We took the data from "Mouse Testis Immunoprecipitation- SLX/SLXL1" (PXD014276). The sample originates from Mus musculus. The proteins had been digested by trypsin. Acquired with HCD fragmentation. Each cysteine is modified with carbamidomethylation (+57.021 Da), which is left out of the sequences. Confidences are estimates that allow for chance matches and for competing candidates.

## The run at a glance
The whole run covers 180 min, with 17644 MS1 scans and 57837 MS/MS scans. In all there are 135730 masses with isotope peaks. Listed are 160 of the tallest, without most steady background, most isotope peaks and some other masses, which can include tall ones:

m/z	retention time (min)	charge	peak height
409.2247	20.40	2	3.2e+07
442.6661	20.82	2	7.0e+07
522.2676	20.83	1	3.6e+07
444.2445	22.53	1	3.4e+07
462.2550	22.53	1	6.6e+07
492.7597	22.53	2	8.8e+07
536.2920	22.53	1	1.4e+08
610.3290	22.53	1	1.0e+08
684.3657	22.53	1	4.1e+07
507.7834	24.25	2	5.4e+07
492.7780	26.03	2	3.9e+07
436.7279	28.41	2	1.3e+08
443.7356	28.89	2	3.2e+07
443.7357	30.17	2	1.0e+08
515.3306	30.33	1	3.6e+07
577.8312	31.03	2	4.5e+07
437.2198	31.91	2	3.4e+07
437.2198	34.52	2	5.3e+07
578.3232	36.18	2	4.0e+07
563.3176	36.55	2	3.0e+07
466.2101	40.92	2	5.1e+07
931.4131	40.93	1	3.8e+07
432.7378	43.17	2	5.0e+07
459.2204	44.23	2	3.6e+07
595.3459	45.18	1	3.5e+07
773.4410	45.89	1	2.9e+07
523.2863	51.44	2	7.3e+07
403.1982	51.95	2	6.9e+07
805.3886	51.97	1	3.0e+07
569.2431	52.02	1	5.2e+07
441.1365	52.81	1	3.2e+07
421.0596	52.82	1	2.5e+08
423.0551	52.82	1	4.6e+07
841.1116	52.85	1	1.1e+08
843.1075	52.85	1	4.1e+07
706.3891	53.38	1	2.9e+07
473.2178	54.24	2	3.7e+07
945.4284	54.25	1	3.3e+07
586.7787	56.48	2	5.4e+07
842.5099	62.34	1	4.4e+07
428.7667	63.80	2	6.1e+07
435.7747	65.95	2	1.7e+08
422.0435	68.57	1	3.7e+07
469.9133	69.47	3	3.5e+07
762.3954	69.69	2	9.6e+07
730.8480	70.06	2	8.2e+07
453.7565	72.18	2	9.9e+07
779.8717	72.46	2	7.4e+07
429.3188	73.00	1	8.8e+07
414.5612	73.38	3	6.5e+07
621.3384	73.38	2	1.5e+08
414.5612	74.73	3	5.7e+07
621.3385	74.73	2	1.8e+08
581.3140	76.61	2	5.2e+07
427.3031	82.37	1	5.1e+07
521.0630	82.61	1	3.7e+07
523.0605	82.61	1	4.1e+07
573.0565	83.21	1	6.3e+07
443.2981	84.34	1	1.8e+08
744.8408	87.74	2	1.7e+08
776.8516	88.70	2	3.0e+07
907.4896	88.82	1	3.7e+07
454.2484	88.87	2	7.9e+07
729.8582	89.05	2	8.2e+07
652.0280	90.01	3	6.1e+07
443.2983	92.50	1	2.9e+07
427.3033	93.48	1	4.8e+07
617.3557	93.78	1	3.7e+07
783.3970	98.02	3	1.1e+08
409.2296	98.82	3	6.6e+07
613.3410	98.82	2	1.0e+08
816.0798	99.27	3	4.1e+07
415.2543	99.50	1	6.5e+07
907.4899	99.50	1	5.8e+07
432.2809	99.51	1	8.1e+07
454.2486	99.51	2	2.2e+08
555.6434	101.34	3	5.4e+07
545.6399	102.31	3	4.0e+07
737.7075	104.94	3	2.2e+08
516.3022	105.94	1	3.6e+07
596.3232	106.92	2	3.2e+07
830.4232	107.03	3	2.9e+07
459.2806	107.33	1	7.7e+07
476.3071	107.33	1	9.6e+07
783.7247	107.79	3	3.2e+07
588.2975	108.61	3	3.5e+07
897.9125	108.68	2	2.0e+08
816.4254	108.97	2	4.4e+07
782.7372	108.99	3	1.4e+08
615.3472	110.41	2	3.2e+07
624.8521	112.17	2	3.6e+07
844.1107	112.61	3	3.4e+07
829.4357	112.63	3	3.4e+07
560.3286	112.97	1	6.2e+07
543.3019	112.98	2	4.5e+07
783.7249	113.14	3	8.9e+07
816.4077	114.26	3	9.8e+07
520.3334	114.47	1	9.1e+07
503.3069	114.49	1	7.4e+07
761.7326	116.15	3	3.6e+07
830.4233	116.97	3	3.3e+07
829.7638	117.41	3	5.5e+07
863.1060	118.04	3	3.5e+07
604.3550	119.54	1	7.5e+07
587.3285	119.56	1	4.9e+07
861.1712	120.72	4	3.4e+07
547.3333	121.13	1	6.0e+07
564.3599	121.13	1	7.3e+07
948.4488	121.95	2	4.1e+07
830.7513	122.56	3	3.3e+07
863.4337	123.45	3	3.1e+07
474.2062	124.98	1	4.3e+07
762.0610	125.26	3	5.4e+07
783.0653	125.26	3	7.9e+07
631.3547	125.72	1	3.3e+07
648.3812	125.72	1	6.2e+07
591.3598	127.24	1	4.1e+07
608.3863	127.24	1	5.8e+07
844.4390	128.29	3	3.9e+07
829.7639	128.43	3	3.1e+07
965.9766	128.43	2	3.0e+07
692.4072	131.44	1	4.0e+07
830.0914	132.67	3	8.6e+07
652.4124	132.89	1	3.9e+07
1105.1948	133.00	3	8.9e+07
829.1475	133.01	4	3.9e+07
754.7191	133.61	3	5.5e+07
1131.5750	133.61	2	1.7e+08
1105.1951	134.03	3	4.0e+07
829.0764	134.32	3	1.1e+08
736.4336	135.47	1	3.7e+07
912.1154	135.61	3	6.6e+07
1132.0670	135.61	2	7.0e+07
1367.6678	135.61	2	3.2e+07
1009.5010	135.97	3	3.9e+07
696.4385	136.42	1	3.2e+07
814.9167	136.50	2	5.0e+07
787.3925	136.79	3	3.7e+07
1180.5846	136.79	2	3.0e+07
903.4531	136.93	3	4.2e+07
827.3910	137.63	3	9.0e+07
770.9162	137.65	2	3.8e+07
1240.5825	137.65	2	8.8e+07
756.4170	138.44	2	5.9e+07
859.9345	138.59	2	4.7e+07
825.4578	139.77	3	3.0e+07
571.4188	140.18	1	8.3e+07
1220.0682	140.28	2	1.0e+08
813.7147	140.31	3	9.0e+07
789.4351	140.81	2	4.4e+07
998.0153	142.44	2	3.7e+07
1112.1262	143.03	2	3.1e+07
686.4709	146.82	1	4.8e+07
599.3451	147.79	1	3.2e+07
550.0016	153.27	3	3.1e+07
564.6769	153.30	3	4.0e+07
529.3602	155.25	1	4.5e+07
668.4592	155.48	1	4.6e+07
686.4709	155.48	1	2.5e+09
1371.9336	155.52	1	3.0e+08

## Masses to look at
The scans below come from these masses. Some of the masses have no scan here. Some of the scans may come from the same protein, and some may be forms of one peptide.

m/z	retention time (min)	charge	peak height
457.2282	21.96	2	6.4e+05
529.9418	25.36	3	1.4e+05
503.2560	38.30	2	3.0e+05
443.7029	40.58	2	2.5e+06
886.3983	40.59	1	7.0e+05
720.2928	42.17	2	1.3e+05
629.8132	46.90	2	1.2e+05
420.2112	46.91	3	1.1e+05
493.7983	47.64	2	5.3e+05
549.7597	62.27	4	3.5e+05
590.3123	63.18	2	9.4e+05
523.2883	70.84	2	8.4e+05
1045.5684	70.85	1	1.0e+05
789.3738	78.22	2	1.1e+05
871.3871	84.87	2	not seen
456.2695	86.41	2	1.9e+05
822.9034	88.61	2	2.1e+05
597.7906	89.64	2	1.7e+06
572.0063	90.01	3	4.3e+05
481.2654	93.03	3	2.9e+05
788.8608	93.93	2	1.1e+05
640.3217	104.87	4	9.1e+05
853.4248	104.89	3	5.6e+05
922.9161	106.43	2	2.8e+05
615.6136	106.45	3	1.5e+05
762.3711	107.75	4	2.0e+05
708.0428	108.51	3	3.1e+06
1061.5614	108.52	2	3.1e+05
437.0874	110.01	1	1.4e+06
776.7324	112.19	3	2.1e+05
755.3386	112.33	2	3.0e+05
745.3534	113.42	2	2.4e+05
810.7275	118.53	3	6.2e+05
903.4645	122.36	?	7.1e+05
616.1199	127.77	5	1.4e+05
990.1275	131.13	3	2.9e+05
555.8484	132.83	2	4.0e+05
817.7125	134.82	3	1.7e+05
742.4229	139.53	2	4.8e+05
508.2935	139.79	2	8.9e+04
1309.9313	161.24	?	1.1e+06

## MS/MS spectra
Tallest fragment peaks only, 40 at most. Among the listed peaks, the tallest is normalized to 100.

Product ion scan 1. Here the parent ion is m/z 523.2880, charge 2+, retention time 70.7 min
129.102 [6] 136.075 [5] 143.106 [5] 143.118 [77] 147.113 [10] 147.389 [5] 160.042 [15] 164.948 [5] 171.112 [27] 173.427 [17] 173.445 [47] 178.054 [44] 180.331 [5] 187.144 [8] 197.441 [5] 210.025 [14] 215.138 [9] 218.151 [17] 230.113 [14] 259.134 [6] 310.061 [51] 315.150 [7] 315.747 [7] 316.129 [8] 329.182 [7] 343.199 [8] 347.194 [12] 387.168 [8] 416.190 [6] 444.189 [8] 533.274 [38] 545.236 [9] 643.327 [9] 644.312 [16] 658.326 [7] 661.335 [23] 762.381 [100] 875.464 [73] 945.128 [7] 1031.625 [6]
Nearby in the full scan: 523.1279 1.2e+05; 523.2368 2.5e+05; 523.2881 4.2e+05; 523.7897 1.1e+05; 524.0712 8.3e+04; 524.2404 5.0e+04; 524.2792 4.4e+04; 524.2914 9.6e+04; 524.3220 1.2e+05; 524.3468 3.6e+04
Possible peptides:
1) AVITQWEAK (very strong)
Fragment matches: y1+ (147.113), y2+ (218.151), y3+ (347.194), y4+ (533.274), y5+ (661.335), y6+ (762.381), y7+ (875.464), b2+ (171.112), y1-H2O+ (129.102), y3-H2O+ (329.182), y5-H2O+ (643.327), y5-NH3+ (644.312), a2+ (143.118), IT-CO internal (187.144), IT internal (215.138), TQ internal (230.113), WE internal (316.129), ITQ internal (343.199), WEA internal (387.168), QWE internal (444.189), TQWE internal (545.236)

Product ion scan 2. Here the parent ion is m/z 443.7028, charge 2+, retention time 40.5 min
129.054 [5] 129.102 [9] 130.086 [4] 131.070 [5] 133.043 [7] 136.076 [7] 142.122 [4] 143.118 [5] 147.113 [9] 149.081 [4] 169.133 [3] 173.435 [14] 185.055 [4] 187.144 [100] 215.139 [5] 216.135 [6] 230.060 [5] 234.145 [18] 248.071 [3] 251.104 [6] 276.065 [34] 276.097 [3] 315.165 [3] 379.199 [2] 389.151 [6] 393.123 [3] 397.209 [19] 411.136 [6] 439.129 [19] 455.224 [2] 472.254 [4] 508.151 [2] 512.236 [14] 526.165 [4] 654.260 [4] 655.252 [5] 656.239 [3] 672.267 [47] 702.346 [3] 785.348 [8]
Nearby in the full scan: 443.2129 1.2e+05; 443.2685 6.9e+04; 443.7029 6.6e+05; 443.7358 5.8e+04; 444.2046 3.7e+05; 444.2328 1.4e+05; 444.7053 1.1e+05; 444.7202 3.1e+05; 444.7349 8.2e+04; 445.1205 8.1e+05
Possible peptides:
1) TLCDYSK (very strong)
Fragment matches: y1+ (147.113), y2+ (234.145), y3+ (397.209), y4+ (512.236), y5+ (672.267), y6+ (785.348), b2+ (215.139), y1-H2O+ (129.102), y1-NH3+ (130.086), y2-H2O+ (216.135), y3-H2O+ (379.199), y5-H2O+ (654.260), a2+ (187.144), CD-CO internal (248.071), YS internal (251.104), CD internal (276.065), LCD internal (389.151), CDY internal (439.129), Imm-C(cam) (133.043), Imm-Y (136.076)

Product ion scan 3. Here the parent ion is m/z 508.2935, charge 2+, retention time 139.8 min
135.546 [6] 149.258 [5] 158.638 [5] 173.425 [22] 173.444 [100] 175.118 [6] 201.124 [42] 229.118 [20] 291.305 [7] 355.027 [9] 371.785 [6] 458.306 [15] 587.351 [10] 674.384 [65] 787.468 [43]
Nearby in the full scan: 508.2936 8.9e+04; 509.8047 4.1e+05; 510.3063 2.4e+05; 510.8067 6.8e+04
Possible peptides:
1) VEISEIGIR (strong)
Fragment matches: y1+ (175.118), y4+ (458.306), y5+ (587.351), y6+ (674.384), y7+ (787.468), b2+ (229.118), a2+ (201.124)

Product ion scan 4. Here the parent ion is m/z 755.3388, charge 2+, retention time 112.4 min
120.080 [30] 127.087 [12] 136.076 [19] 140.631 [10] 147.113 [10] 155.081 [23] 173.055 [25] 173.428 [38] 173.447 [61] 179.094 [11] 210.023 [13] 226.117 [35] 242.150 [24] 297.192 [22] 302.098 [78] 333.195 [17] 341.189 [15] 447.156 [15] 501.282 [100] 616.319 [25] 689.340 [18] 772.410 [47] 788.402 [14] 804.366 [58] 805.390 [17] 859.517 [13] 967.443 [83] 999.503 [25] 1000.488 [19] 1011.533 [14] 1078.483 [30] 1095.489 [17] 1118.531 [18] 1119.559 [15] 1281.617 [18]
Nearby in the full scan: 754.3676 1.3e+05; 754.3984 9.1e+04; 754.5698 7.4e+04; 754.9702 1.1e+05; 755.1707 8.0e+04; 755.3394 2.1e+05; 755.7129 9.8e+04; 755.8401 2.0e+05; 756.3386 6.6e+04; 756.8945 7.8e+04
Possible peptides:
1) DGELQYN(+0.98)GMPAWK (very strong)
Fragment matches: y1+ (147.113), y2+ (333.195), y4+ (501.282), y6+ (689.340), y7+ (804.366), y8+ (967.443), y9+ (1095.489), b2+ (173.055), b3+ (302.098), y9-NH3+ (1078.483), LQ internal (242.150), Imm-Y (136.076)

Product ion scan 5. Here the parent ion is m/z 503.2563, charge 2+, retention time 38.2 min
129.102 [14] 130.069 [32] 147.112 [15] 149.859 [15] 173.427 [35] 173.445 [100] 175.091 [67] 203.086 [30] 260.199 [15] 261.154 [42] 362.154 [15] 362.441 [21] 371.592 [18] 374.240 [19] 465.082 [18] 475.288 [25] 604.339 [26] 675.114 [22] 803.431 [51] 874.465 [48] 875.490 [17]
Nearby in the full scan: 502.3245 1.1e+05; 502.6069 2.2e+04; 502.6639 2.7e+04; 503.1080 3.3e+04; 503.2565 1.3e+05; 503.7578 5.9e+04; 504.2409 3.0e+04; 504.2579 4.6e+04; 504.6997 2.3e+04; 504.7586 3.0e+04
Possible peptides:
1) MAAQETINK (very strong)
Fragment matches: y1+ (147.112), y2+ (261.154), y3+ (374.240), y4+ (475.288), y5+ (604.339), y7+ (803.431), y8+ (874.465), b2+ (203.086), y1-H2O+ (129.102), a2+ (175.091)

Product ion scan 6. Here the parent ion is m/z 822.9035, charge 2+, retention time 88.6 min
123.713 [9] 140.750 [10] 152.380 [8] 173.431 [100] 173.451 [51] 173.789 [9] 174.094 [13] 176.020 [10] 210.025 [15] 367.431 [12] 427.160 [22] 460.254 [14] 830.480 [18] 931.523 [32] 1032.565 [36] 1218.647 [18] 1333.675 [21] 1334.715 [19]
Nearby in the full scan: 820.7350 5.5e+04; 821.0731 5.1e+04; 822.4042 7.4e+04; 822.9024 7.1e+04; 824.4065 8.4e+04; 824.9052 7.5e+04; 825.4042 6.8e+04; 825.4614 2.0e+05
Possible peptides:
1) SSHDWTTGLLSPSTR (strong)
Fragment matches: y4+ (460.254), y8+ (830.480), y9+ (931.523), y10+ (1032.565), y11+ (1218.647), y12+ (1333.675), b4+ (427.160)

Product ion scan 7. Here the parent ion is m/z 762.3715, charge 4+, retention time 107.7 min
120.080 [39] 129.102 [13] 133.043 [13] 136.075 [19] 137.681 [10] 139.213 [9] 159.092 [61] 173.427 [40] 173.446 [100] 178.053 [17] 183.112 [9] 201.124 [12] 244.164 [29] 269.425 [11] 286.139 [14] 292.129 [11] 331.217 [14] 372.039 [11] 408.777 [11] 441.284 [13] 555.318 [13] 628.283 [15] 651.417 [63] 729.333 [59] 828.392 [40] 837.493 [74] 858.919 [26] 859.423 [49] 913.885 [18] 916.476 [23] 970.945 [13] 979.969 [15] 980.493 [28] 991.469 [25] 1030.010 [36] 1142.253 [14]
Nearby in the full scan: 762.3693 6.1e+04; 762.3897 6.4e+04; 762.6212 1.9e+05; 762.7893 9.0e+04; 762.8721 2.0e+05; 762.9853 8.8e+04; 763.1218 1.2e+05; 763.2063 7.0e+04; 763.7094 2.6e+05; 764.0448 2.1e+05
Possible peptides:
1) KLQAPLWPSSLGITDCCQYVTSCHPK (strong)
Fragment matches: y2+ (244.164), y5+ (628.283), y6+ (729.333), y7+ (828.392), y8+ (991.469), b4+ (441.284), b6+ (651.417), b7+ (837.493), y1-H2O+ (129.102), SL-H2O internal (183.112), SL internal (201.124), QY internal (292.129), Imm-C(cam) (133.043), Imm-Y (136.075), Imm-W (159.092)

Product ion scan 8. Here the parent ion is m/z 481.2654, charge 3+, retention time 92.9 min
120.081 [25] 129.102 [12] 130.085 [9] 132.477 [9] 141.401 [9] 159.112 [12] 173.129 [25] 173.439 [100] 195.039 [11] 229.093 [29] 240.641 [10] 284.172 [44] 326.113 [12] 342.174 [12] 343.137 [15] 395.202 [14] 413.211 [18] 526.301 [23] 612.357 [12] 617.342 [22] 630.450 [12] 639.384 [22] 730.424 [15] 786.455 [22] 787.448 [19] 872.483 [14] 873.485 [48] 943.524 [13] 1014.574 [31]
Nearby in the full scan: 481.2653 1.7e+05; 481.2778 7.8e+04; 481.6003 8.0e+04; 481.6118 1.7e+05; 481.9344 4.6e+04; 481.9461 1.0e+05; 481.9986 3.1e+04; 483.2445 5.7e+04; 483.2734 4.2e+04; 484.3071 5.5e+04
Possible peptides:
1) INNNISFLLEHK (very strong)
Fragment matches: y2+ (284.172), y3+ (413.211), y4+ (526.301), y5+ (639.384), y6+ (786.455), y7+ (873.485), b3+ (342.174), y1-H2O+ (129.102), y1-NH3+ (130.085), y3-H2O+ (395.202), NNN internal (343.137), Imm-F (120.081)

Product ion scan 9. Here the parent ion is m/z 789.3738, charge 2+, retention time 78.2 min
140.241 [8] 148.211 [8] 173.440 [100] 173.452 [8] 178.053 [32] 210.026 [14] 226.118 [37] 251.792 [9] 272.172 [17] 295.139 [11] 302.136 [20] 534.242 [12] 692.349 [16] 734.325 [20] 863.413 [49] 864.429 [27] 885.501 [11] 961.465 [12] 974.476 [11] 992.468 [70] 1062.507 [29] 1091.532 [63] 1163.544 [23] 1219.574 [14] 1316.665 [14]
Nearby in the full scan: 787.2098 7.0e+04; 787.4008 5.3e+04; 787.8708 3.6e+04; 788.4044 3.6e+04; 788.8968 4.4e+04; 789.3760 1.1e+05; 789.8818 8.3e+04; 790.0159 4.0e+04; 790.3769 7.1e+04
Possible peptides:
1) SSSPQVEGNFAMAPR (very strong)
Fragment matches: y2+ (272.172), y6+ (692.349), y8+ (863.413), y9+ (992.468), y10+ (1091.532), y11+ (1219.574), y12+ (1316.665)

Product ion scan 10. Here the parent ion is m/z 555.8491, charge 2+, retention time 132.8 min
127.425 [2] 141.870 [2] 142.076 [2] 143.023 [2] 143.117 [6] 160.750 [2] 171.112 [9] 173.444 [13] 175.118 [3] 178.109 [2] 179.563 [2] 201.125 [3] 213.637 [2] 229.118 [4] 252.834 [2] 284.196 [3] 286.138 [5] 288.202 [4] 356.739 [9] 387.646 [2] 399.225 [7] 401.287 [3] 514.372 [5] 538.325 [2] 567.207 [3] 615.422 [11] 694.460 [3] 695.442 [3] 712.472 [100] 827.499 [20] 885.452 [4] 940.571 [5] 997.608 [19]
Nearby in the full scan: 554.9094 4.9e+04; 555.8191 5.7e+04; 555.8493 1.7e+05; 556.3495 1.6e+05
Possible peptides:
1) LGLDPTLILR (very strong)
Fragment matches: y1+ (175.118), y2+ (288.202), y3+ (401.287), y4+ (514.372), y5+ (615.422), y6+ (712.472), y6++ (356.739), y7+ (827.499), y8+ (940.571), y9+ (997.608), b2+ (171.112), b3+ (284.196), b4+ (399.225), y6-H2O+ (694.460), y6-NH3+ (695.442), a2+ (143.117), LD-CO internal (201.125), LD internal (229.118), GLD internal (286.138)

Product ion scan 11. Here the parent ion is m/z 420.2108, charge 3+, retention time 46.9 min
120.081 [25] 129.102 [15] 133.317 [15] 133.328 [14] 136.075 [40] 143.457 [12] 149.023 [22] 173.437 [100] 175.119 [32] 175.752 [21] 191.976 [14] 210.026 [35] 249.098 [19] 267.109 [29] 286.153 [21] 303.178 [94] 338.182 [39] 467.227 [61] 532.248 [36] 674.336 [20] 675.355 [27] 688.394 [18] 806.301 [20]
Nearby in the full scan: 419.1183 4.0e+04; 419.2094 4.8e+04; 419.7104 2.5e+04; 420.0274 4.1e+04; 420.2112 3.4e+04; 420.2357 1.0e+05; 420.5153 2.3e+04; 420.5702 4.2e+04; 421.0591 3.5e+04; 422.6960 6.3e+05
Possible peptides:
1) TVHEFINDQR (very strong)
Fragment matches: y1+ (175.119), y2+ (303.178), y4+ (532.248), b3+ (338.182), b4+ (467.227), y2-NH3+ (286.153), HE-H2O internal (249.098), HE internal (267.109), Imm-F (120.081)

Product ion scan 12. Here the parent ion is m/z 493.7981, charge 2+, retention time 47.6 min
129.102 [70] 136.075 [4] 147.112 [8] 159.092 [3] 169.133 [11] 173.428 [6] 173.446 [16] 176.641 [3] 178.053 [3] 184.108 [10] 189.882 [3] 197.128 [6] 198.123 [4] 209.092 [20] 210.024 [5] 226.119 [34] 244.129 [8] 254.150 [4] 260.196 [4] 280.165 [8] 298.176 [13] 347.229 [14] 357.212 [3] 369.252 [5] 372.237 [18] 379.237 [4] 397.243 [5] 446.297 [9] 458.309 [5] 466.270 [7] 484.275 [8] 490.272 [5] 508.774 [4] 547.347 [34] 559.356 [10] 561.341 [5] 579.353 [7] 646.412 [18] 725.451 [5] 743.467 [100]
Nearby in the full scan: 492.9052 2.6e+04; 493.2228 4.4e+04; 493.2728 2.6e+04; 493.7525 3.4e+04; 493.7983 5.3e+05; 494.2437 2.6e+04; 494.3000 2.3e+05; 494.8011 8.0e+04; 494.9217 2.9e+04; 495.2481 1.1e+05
Possible peptides:
1) DKPVTVSLK (very strong)
Fragment matches: y1+ (147.112), y2+ (260.196), y3+ (347.229), y4+ (446.297), y5+ (547.347), y6+ (646.412), y7+ (743.467), y7++ (372.237), b2+ (244.129), y1-H2O+ (129.102), y7-H2O+ (725.451), b2-H2O+ (226.119), PV-CO internal (169.133), PV internal (197.128), PVT-H2O internal (280.165), PVT internal (298.176), PVTV internal (397.243), PVTVS internal (484.275)

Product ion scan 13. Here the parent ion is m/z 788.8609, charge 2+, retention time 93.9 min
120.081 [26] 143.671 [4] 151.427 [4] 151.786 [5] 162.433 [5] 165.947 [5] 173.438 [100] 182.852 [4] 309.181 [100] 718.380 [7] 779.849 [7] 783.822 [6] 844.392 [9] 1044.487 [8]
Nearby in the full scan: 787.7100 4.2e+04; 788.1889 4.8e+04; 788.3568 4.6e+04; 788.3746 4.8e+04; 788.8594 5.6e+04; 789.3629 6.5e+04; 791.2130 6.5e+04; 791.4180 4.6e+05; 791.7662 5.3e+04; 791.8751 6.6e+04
Possible peptides:
1) QSSTESITEEFYR (weak)
Fragment matches: y6+ (844.392), y8+ (1044.487), prec-H2O++ (779.849), Imm-F (120.081)

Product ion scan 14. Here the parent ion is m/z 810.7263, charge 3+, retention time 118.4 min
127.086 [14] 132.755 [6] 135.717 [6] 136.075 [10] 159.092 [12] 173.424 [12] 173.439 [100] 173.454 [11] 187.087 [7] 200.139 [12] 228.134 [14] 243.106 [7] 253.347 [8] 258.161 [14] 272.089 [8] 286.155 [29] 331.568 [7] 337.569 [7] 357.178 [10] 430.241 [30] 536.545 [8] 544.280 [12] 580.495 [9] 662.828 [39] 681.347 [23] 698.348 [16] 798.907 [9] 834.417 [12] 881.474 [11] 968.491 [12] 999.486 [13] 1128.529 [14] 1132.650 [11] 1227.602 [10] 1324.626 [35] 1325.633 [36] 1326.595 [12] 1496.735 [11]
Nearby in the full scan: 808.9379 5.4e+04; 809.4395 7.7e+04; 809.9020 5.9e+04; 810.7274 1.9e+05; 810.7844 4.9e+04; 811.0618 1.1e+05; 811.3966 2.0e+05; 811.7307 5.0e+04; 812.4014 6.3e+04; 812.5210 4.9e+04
Possible peptides:
1) VWYEWAVTAPVCSSIHNPTGR (very strong)
Fragment matches: y4+ (430.241), y5+ (544.280), y6+ (681.347), y8+ (881.474), y9+ (968.491), y10+ (1128.529), y11+ (1227.602), y12+ (1324.626), y12++ (662.828), y13++ (698.348), y14+ (1496.735), b2+ (286.155), a2+ (258.161), Imm-Y (136.075), Imm-W (159.092), y12+ isotope (1325.633)

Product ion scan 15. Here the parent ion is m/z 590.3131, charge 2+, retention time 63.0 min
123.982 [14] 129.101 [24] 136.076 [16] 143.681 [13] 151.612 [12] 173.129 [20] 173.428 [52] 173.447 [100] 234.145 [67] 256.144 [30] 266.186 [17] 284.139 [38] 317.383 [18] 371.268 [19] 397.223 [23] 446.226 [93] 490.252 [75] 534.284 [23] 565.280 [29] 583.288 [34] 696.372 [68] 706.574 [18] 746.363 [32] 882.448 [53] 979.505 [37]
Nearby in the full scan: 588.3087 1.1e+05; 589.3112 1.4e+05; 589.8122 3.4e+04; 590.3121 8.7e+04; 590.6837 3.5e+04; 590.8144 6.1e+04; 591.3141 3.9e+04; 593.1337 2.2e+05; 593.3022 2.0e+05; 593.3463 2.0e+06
Possible peptides:
1) LSPWIHPDSK (very strong)
Fragment matches: y2+ (234.145), y4+ (446.226), y5+ (583.288), y6+ (696.372), y7+ (882.448), y8+ (979.505), y8++ (490.252), y1-H2O+ (129.101), y5-H2O+ (565.280), a2+ (173.129), PW-CO internal (256.144), PW internal (284.139), PWI internal (397.223), PWIH internal (534.284), PWIHPD internal (746.363)

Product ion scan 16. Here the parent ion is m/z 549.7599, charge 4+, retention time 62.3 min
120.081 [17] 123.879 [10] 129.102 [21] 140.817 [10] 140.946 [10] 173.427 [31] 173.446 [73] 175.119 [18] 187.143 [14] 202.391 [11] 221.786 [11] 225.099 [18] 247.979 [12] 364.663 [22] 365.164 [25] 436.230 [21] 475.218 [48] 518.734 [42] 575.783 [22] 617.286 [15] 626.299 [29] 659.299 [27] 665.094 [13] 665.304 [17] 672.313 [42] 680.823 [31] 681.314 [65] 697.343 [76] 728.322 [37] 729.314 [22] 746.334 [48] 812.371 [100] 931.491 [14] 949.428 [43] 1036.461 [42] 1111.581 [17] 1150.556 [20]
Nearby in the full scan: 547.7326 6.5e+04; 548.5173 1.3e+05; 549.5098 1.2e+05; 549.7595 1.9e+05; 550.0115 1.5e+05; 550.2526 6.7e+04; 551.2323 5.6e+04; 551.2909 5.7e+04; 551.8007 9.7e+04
Possible peptides:
1) KAEESNSAQTLSHDGGFFNR isolated at M+1 (strong)
Fragment matches: y1+ (175.119), y3+ (436.230), y6+ (697.343), y7+ (812.371), y8+ (949.428), y8++ (475.218), y9+ (1036.461), y9++ (518.734), b6+ (659.299), b7+ (746.334), y11-NH3++ (617.286), y12-H2O++ (680.823), y12-NH3++ (681.314), b7-H2O+ (728.322), b7-H2O++ (364.663), SH internal (225.099), Imm-F (120.081), b7-H2O++ isotope (365.164)

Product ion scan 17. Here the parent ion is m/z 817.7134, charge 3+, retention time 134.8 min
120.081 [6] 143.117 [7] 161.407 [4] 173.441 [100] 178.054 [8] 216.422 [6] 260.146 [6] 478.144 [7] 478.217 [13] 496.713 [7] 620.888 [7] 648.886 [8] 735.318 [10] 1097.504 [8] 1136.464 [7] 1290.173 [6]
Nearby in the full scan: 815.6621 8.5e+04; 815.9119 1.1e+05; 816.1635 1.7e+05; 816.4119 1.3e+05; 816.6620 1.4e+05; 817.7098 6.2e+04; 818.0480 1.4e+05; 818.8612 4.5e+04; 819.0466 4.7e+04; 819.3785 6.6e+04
Possible peptides:
1) GLAESSLALLMDNSGEQDAASEDK (weak)
Fragment matches: y4+ (478.217), y7+ (735.318), y9++ (496.713), y11+ (1136.464), a2+ (143.117)

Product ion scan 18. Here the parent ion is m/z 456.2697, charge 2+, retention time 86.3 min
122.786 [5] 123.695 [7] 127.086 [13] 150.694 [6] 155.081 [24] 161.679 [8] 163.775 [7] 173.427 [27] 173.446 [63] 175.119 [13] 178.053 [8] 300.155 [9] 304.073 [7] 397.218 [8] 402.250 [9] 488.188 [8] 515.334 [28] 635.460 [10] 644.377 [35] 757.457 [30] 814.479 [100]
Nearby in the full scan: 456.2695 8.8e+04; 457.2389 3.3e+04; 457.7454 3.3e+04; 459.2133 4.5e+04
Possible peptides:
1) PGLELLNR (very strong)
Fragment matches: y1+ (175.119), y3+ (402.250), y4+ (515.334), y5+ (644.377), y6+ (757.457), y7+ (814.479), b2+ (155.081), a2+ (127.086), GLE internal (300.155)

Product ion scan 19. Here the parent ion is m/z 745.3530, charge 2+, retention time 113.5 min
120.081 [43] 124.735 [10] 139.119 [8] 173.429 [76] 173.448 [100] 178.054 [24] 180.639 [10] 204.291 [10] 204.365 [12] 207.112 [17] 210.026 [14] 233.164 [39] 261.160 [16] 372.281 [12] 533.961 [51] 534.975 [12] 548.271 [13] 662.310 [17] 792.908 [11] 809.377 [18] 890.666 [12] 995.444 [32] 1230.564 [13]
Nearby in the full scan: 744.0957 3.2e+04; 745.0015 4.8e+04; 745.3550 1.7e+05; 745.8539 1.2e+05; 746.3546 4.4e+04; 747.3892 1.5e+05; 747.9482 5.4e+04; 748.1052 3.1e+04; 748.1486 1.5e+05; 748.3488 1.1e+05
Possible peptides:
1) LFSFGEFNSDAQK (strong)
Fragment matches: y5+ (548.271), y6+ (662.310), y7+ (809.377), y9+ (995.444), b2+ (261.160), a2+ (233.164), Imm-F (120.081)

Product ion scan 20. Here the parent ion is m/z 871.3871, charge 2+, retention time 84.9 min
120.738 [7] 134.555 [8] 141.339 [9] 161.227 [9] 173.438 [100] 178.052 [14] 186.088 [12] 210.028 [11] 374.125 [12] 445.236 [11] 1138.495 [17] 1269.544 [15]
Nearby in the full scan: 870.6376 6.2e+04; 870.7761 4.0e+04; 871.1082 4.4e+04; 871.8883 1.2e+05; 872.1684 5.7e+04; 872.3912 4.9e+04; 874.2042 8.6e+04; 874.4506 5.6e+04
Possible peptides:
1) NASSIMSSAMQQACQK (weak)
Fragment matches: y10+ (1138.495), y11+ (1269.544), b2+ (186.088)

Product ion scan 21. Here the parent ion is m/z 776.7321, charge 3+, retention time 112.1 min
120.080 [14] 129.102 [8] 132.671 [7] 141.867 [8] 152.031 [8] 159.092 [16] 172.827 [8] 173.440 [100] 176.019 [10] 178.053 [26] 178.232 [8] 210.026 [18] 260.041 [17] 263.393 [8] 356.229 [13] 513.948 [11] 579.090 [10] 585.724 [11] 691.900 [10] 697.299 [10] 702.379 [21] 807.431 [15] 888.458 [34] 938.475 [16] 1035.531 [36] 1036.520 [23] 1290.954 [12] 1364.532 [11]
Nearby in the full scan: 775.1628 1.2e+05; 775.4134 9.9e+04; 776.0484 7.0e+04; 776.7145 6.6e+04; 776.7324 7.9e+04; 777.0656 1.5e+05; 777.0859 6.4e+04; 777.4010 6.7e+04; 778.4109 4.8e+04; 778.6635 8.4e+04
Possible peptides:
1) KVQPPAADMNQLFWDQQLAK (strong)
Fragment matches: y6+ (702.379), y7+ (888.458), y8+ (1035.531), b3+ (356.229), b8+ (807.431), b9+ (938.475), y1-H2O+ (129.102), Imm-F (120.080), Imm-W (159.092)

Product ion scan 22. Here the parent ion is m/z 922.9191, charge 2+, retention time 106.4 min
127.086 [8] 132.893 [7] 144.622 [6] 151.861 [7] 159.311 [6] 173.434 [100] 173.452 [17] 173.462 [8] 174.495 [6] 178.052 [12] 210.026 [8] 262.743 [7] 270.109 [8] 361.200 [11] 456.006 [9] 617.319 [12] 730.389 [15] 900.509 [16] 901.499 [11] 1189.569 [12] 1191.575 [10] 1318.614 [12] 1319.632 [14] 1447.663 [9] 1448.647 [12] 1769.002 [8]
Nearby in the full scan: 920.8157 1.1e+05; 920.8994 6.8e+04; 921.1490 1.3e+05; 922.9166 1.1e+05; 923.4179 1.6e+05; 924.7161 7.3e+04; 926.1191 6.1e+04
Possible peptides:
1) GPDQEECEGLLQQWR (very strong)
Fragment matches: y2+ (361.200), y4+ (617.319), y5+ (730.389), y7+ (900.509), y9+ (1189.569), y10+ (1318.614), y11+ (1447.663), b3+ (270.109), a2+ (127.086)

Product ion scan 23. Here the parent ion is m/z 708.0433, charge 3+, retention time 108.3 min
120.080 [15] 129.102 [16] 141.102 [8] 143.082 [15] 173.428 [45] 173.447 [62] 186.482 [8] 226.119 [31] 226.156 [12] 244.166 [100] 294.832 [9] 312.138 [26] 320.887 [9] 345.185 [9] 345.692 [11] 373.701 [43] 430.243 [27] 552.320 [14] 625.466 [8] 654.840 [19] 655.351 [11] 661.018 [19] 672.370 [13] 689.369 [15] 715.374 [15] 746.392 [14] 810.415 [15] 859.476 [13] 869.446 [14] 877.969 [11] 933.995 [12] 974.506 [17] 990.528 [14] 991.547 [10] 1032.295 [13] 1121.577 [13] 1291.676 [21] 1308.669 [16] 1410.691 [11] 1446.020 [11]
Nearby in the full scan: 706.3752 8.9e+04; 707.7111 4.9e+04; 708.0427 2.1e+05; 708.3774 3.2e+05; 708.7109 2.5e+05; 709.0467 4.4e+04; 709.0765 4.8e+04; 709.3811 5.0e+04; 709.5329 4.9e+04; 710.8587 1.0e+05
Possible peptides:
1) AAPQVNIHGLFTNSPMTVPK (strong)
Fragment matches: y2+ (244.166), y6+ (672.370), y9+ (974.506), y10+ (1121.577), y12+ (1291.676), y16++ (877.969), y18++ (990.528), b2+ (143.082), y1-H2O+ (129.102), y2-H2O+ (226.156), y6-NH3+ (655.351), y16-NH3++ (869.446), PQVNI internal (552.320), Imm-F (120.080)

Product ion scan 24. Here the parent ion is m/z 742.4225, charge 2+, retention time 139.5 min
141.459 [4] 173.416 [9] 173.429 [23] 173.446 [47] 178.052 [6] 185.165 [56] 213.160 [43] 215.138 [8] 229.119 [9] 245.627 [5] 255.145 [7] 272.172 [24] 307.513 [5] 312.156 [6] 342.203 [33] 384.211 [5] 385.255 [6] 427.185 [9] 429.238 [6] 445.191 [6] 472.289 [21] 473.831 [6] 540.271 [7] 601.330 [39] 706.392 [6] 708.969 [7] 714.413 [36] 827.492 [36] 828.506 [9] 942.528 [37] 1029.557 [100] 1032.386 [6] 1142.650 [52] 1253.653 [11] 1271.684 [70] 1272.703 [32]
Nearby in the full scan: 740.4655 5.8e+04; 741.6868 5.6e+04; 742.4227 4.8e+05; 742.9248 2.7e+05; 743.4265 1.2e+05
Possible peptides:
1) LVELSDLIESIPR (very strong)
Fragment matches: y2+ (272.172), y3+ (385.255), y4+ (472.289), y5+ (601.330), y6+ (714.413), y7+ (827.492), y8+ (942.528), y9+ (1029.557), y10+ (1142.650), y11+ (1271.684), b2+ (213.160), b3+ (342.203), y2-NH3+ (255.145), a2+ (185.165), VE internal (229.119), ELSD internal (445.191)

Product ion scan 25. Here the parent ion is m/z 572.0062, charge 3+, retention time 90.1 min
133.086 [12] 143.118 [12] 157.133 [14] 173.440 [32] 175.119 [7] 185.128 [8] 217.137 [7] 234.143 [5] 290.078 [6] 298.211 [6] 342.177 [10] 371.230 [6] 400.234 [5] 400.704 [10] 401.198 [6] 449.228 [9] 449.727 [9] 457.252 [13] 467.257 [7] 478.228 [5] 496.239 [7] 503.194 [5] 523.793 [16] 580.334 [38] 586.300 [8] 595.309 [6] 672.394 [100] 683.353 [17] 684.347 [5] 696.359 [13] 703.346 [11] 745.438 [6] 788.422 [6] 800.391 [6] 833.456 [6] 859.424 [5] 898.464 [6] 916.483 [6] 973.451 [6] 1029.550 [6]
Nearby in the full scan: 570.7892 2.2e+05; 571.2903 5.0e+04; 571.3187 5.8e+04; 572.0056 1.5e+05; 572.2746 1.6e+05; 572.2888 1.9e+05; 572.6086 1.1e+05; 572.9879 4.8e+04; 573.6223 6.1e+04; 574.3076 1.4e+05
Possible peptides: none found

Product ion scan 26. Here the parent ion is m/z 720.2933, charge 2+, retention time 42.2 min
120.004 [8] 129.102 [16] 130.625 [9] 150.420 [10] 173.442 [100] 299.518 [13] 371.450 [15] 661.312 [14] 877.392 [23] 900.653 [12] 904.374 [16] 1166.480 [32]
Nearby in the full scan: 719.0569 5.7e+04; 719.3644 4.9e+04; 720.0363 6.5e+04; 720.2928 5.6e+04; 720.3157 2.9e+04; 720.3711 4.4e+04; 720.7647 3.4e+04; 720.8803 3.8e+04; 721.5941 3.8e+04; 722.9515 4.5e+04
Possible peptides:
1) GSESSDTDDEELR (strong)
Fragment matches: y5+ (661.312), y7+ (877.392), y10+ (1166.480)

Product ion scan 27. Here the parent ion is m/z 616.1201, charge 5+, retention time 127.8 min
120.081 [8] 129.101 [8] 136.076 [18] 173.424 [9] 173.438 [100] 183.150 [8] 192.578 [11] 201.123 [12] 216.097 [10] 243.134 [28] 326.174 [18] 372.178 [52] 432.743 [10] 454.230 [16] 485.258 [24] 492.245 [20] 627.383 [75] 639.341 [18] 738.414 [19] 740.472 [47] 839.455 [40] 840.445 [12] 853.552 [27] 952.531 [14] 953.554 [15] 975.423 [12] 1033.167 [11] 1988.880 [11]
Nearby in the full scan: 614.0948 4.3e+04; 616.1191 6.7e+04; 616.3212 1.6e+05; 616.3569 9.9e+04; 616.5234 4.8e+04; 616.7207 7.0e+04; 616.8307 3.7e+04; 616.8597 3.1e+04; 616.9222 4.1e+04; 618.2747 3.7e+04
Possible peptides:
1) IEEIPLDQVDIDKENEMLITVAHFHK (strong)
Fragment matches: y5+ (639.341), y6+ (738.414), y7+ (839.455), y8+ (952.531), b2+ (243.134), b3+ (372.178), b4+ (485.258), y1-H2O+ (129.101), y14-NH3++ (840.445), PLD internal (326.174), PLDQ internal (454.230), Imm-F (120.081)

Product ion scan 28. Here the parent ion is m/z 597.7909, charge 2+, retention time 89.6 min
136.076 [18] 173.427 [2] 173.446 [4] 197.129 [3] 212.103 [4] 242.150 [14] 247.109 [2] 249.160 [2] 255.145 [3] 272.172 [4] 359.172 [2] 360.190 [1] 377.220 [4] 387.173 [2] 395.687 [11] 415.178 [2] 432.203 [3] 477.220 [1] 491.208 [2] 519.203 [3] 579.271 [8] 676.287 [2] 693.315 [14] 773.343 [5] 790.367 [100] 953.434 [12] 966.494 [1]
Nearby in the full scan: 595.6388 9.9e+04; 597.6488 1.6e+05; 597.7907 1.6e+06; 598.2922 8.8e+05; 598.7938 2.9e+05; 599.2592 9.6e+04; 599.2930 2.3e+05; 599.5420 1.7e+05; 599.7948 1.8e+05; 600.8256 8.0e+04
Possible peptides:
1) AGLYPNFCPR (very strong)
Fragment matches: y2+ (272.172), y3+ (432.203), y4+ (579.271), y5+ (693.315), y6+ (790.367), y6++ (395.687), y7+ (953.434), y7++ (477.220), b3+ (242.150), y2-NH3+ (255.145), y3-NH3+ (415.178), y5-NH3+ (676.287), y6-NH3+ (773.343), y6-NH3++ (387.173), PN internal (212.103), PNF internal (359.172), PNFC internal (519.203), Imm-Y (136.076)

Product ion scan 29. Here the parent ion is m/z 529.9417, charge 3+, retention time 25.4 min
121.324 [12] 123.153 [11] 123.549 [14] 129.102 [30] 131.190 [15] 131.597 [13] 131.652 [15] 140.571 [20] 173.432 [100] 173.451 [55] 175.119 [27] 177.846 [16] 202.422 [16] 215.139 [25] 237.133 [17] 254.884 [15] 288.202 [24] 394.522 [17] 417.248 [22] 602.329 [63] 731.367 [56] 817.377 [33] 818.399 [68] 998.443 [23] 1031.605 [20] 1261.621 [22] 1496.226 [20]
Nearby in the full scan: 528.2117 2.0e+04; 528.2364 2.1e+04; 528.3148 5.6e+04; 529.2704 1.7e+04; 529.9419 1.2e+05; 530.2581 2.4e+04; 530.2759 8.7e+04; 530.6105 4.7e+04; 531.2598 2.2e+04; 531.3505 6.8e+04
Possible peptides:
1) KKEQQQSEANELR (very strong)
Fragment matches: y1+ (175.119), y2+ (288.202), y3+ (417.248), y5+ (602.329), y6+ (731.367), y7+ (818.399), b2++ (129.102)

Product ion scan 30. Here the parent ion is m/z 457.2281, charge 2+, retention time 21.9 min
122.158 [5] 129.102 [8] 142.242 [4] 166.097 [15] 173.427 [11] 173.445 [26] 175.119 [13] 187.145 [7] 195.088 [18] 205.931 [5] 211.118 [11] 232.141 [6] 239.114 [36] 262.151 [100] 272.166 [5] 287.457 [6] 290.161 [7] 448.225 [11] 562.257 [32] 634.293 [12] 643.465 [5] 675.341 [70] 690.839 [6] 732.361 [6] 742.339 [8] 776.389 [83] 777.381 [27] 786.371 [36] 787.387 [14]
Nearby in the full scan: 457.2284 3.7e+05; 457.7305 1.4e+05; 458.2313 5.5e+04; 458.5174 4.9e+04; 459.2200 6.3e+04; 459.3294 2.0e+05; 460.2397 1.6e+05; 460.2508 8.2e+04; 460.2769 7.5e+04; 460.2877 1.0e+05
Possible peptides:
1) HTLGQDSR (very strong)
Fragment matches: y1+ (175.119), y2+ (262.151), y5+ (562.257), y6+ (675.341), y7+ (776.389), b2+ (239.114), b6-H2O+ (634.293), a2+ (211.118), prec-H2O++ (448.225)

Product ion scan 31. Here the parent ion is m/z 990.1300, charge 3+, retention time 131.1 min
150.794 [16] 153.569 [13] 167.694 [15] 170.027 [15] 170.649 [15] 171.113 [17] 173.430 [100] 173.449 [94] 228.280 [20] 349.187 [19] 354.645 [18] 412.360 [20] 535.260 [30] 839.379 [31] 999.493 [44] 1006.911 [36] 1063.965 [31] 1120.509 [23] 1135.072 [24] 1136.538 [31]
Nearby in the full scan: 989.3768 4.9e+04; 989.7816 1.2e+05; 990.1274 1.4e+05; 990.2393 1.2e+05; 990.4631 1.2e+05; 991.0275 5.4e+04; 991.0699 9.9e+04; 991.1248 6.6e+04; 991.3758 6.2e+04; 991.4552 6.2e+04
Possible peptides:
1) GLAESSLALLMDNSGEQDAASEDKWSSR isolated at M+1 (weak)
Fragment matches: y3+ (349.187), y4+ (535.260), y10+ (1136.538), y18++ (1006.911), b2+ (171.113)

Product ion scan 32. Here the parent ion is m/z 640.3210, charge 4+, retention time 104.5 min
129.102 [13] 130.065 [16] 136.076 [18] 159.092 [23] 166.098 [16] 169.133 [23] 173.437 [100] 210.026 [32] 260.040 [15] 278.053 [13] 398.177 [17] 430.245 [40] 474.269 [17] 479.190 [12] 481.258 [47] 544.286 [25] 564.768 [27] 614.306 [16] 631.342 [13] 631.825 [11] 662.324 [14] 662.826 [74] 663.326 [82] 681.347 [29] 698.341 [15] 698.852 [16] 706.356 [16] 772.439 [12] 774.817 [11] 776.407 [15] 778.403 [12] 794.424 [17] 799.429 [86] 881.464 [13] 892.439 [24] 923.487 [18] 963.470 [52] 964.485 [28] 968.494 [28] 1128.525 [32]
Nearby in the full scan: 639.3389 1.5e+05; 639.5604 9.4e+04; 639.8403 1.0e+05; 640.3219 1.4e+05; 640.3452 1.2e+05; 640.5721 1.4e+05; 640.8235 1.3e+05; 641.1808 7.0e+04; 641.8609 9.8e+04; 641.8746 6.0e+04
Compared with scan 14, this peptide measures about 128.10 Da heavier. Shared peaks include scan 14's y4+, y5+, y6+, y8+, y9+, y10+, y12++ and y13++.
Possible peptides:
1) KVWYEWAVTAPVCSSIHNPTGR (very strong)
Fragment matches: y4+ (430.245), y5+ (544.286), y6+ (681.347), y7+ (794.424), y8+ (881.464), y9+ (968.494), y10+ (1128.525), y10++ (564.768), y11++ (614.306), y12++ (662.826), y13++ (698.341), b5+ (706.356), b6+ (892.439), b7+ (963.470), y6-H2O+ (663.326), y7-H2O+ (776.407), WYE internal (479.190), Imm-Y (136.076), Imm-W (159.092)

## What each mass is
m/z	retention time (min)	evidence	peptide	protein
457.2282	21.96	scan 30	HTLGQDSR	Ccdc38
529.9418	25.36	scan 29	KKEQQQSEANELR	Gkap1
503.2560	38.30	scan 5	MAAQETINK	Ccdc38
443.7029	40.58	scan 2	TLCDYSK	Prmt5
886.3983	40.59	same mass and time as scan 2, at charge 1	TLCDYSK	Prmt5
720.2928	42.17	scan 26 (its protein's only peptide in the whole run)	GSESSDTDDEELR	Pnisr (rests on one peptide)
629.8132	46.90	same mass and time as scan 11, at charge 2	TVHEFINDQR	Ccdc38
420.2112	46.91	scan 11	TVHEFINDQR	Ccdc38
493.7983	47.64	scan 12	DKPVTVSLK	Gkap1
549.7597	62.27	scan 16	KAEESNSAQTLSHDGGFFNR isolated at M+1	Gkap1
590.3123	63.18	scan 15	LSPWIHPDSK	Prmt5
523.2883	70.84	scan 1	AVITQWEAK	Gkap1
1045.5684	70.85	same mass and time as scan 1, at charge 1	AVITQWEAK	Gkap1
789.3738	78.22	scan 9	SSSPQVEGNFAMAPR	Angel1
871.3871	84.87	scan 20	NASSIMSSAMQQACQK (uncertain)	Sphkap, if the peptide is right
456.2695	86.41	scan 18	PGLELLNR	Angel1
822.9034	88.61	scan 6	SSHDWTTGLLSPSTR	Sphkap
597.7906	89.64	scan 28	AGLYPNFCPR	Spata24
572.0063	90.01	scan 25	unknown	-
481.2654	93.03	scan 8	INNNISFLLEHK	Ccdc38
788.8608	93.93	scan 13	QSSTESITEEFYR (uncertain)	Sphkap, if the peptide is right
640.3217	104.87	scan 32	KVWYEWAVTAPVCSSIHNPTGR	Prmt5
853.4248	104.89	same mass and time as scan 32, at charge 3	KVWYEWAVTAPVCSSIHNPTGR	Prmt5
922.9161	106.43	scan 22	GPDQEECEGLLQQWR	Angel1
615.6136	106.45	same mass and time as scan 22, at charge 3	GPDQEECEGLLQQWR	Angel1
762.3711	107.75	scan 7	KLQAPLWPSSLGITDCCQYVTSCHPK	Angel1
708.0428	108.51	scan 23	AAPQVNIHGLFTNSPMTVPK	Spata24
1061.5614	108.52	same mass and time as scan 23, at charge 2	AAPQVNIHGLFTNSPMTVPK	Spata24
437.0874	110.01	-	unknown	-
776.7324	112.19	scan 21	KVQPPAADMNQLFWDQQLAK	Glipr1l1
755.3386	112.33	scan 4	DGELQYN(+0.98)GMPAWK	Angel1
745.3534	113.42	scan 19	LFSFGEFNSDAQK	a variant or close relative of Ccdc38
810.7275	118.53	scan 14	VWYEWAVTAPVCSSIHNPTGR	Prmt5
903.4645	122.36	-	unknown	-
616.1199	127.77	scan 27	IEEIPLDQVDIDKENEMLITVAHFHK	Usp7
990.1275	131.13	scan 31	GLAESSLALLMDNSGEQDAASEDKWSSR isolated at M+1 (uncertain)	Angel1, if the peptide is right
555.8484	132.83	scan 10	LGLDPTLILR	Ccdc38
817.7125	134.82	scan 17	GLAESSLALLMDNSGEQDAASEDK (uncertain)	Angel1, if the peptide is right
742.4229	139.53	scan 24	LVELSDLIESIPR	Ccdc38
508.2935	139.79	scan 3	VEISEIGIR	Tpmt
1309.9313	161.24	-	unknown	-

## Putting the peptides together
- Scans 1, 12, 16 and 29: 4 peptides of G kinase-anchoring protein 1 (Gkap1, Q9JMB0). These scans cover residues 62-74, 174-182, 193-212 and 274-282 of its 366 residues.
- Scans 2, 14, 15 and 32: 4 peptides of Protein arginine N-methyltransferase 5 (Prmt5, Q8CIG8). These scans cover residues 86-95, 194-200 and 610-631 of its 637 residues.
- Scans 4, 7, 9, 18 and 22: 5 peptides of Protein angel homolog 1 (Angel1, Q8VCU0). These scans cover residues 36-65, 351-358, 445-457 and 472-497 of its 667 residues. Scans 17 and 31 may belong here too.
- Scans 5, 8, 10, 11, 19, 24 and 30: 7 peptides of Coiled-coil domain-containing protein 38 (Ccdc38, Q8CDN8) or of its close relatives.
- Scans 23 and 28: 2 peptides of Isoform 2 of Spermatogenesis-associated protein 24 (Spata24, Q6P926-2). These scans cover residues 109-138 of its 159 residues.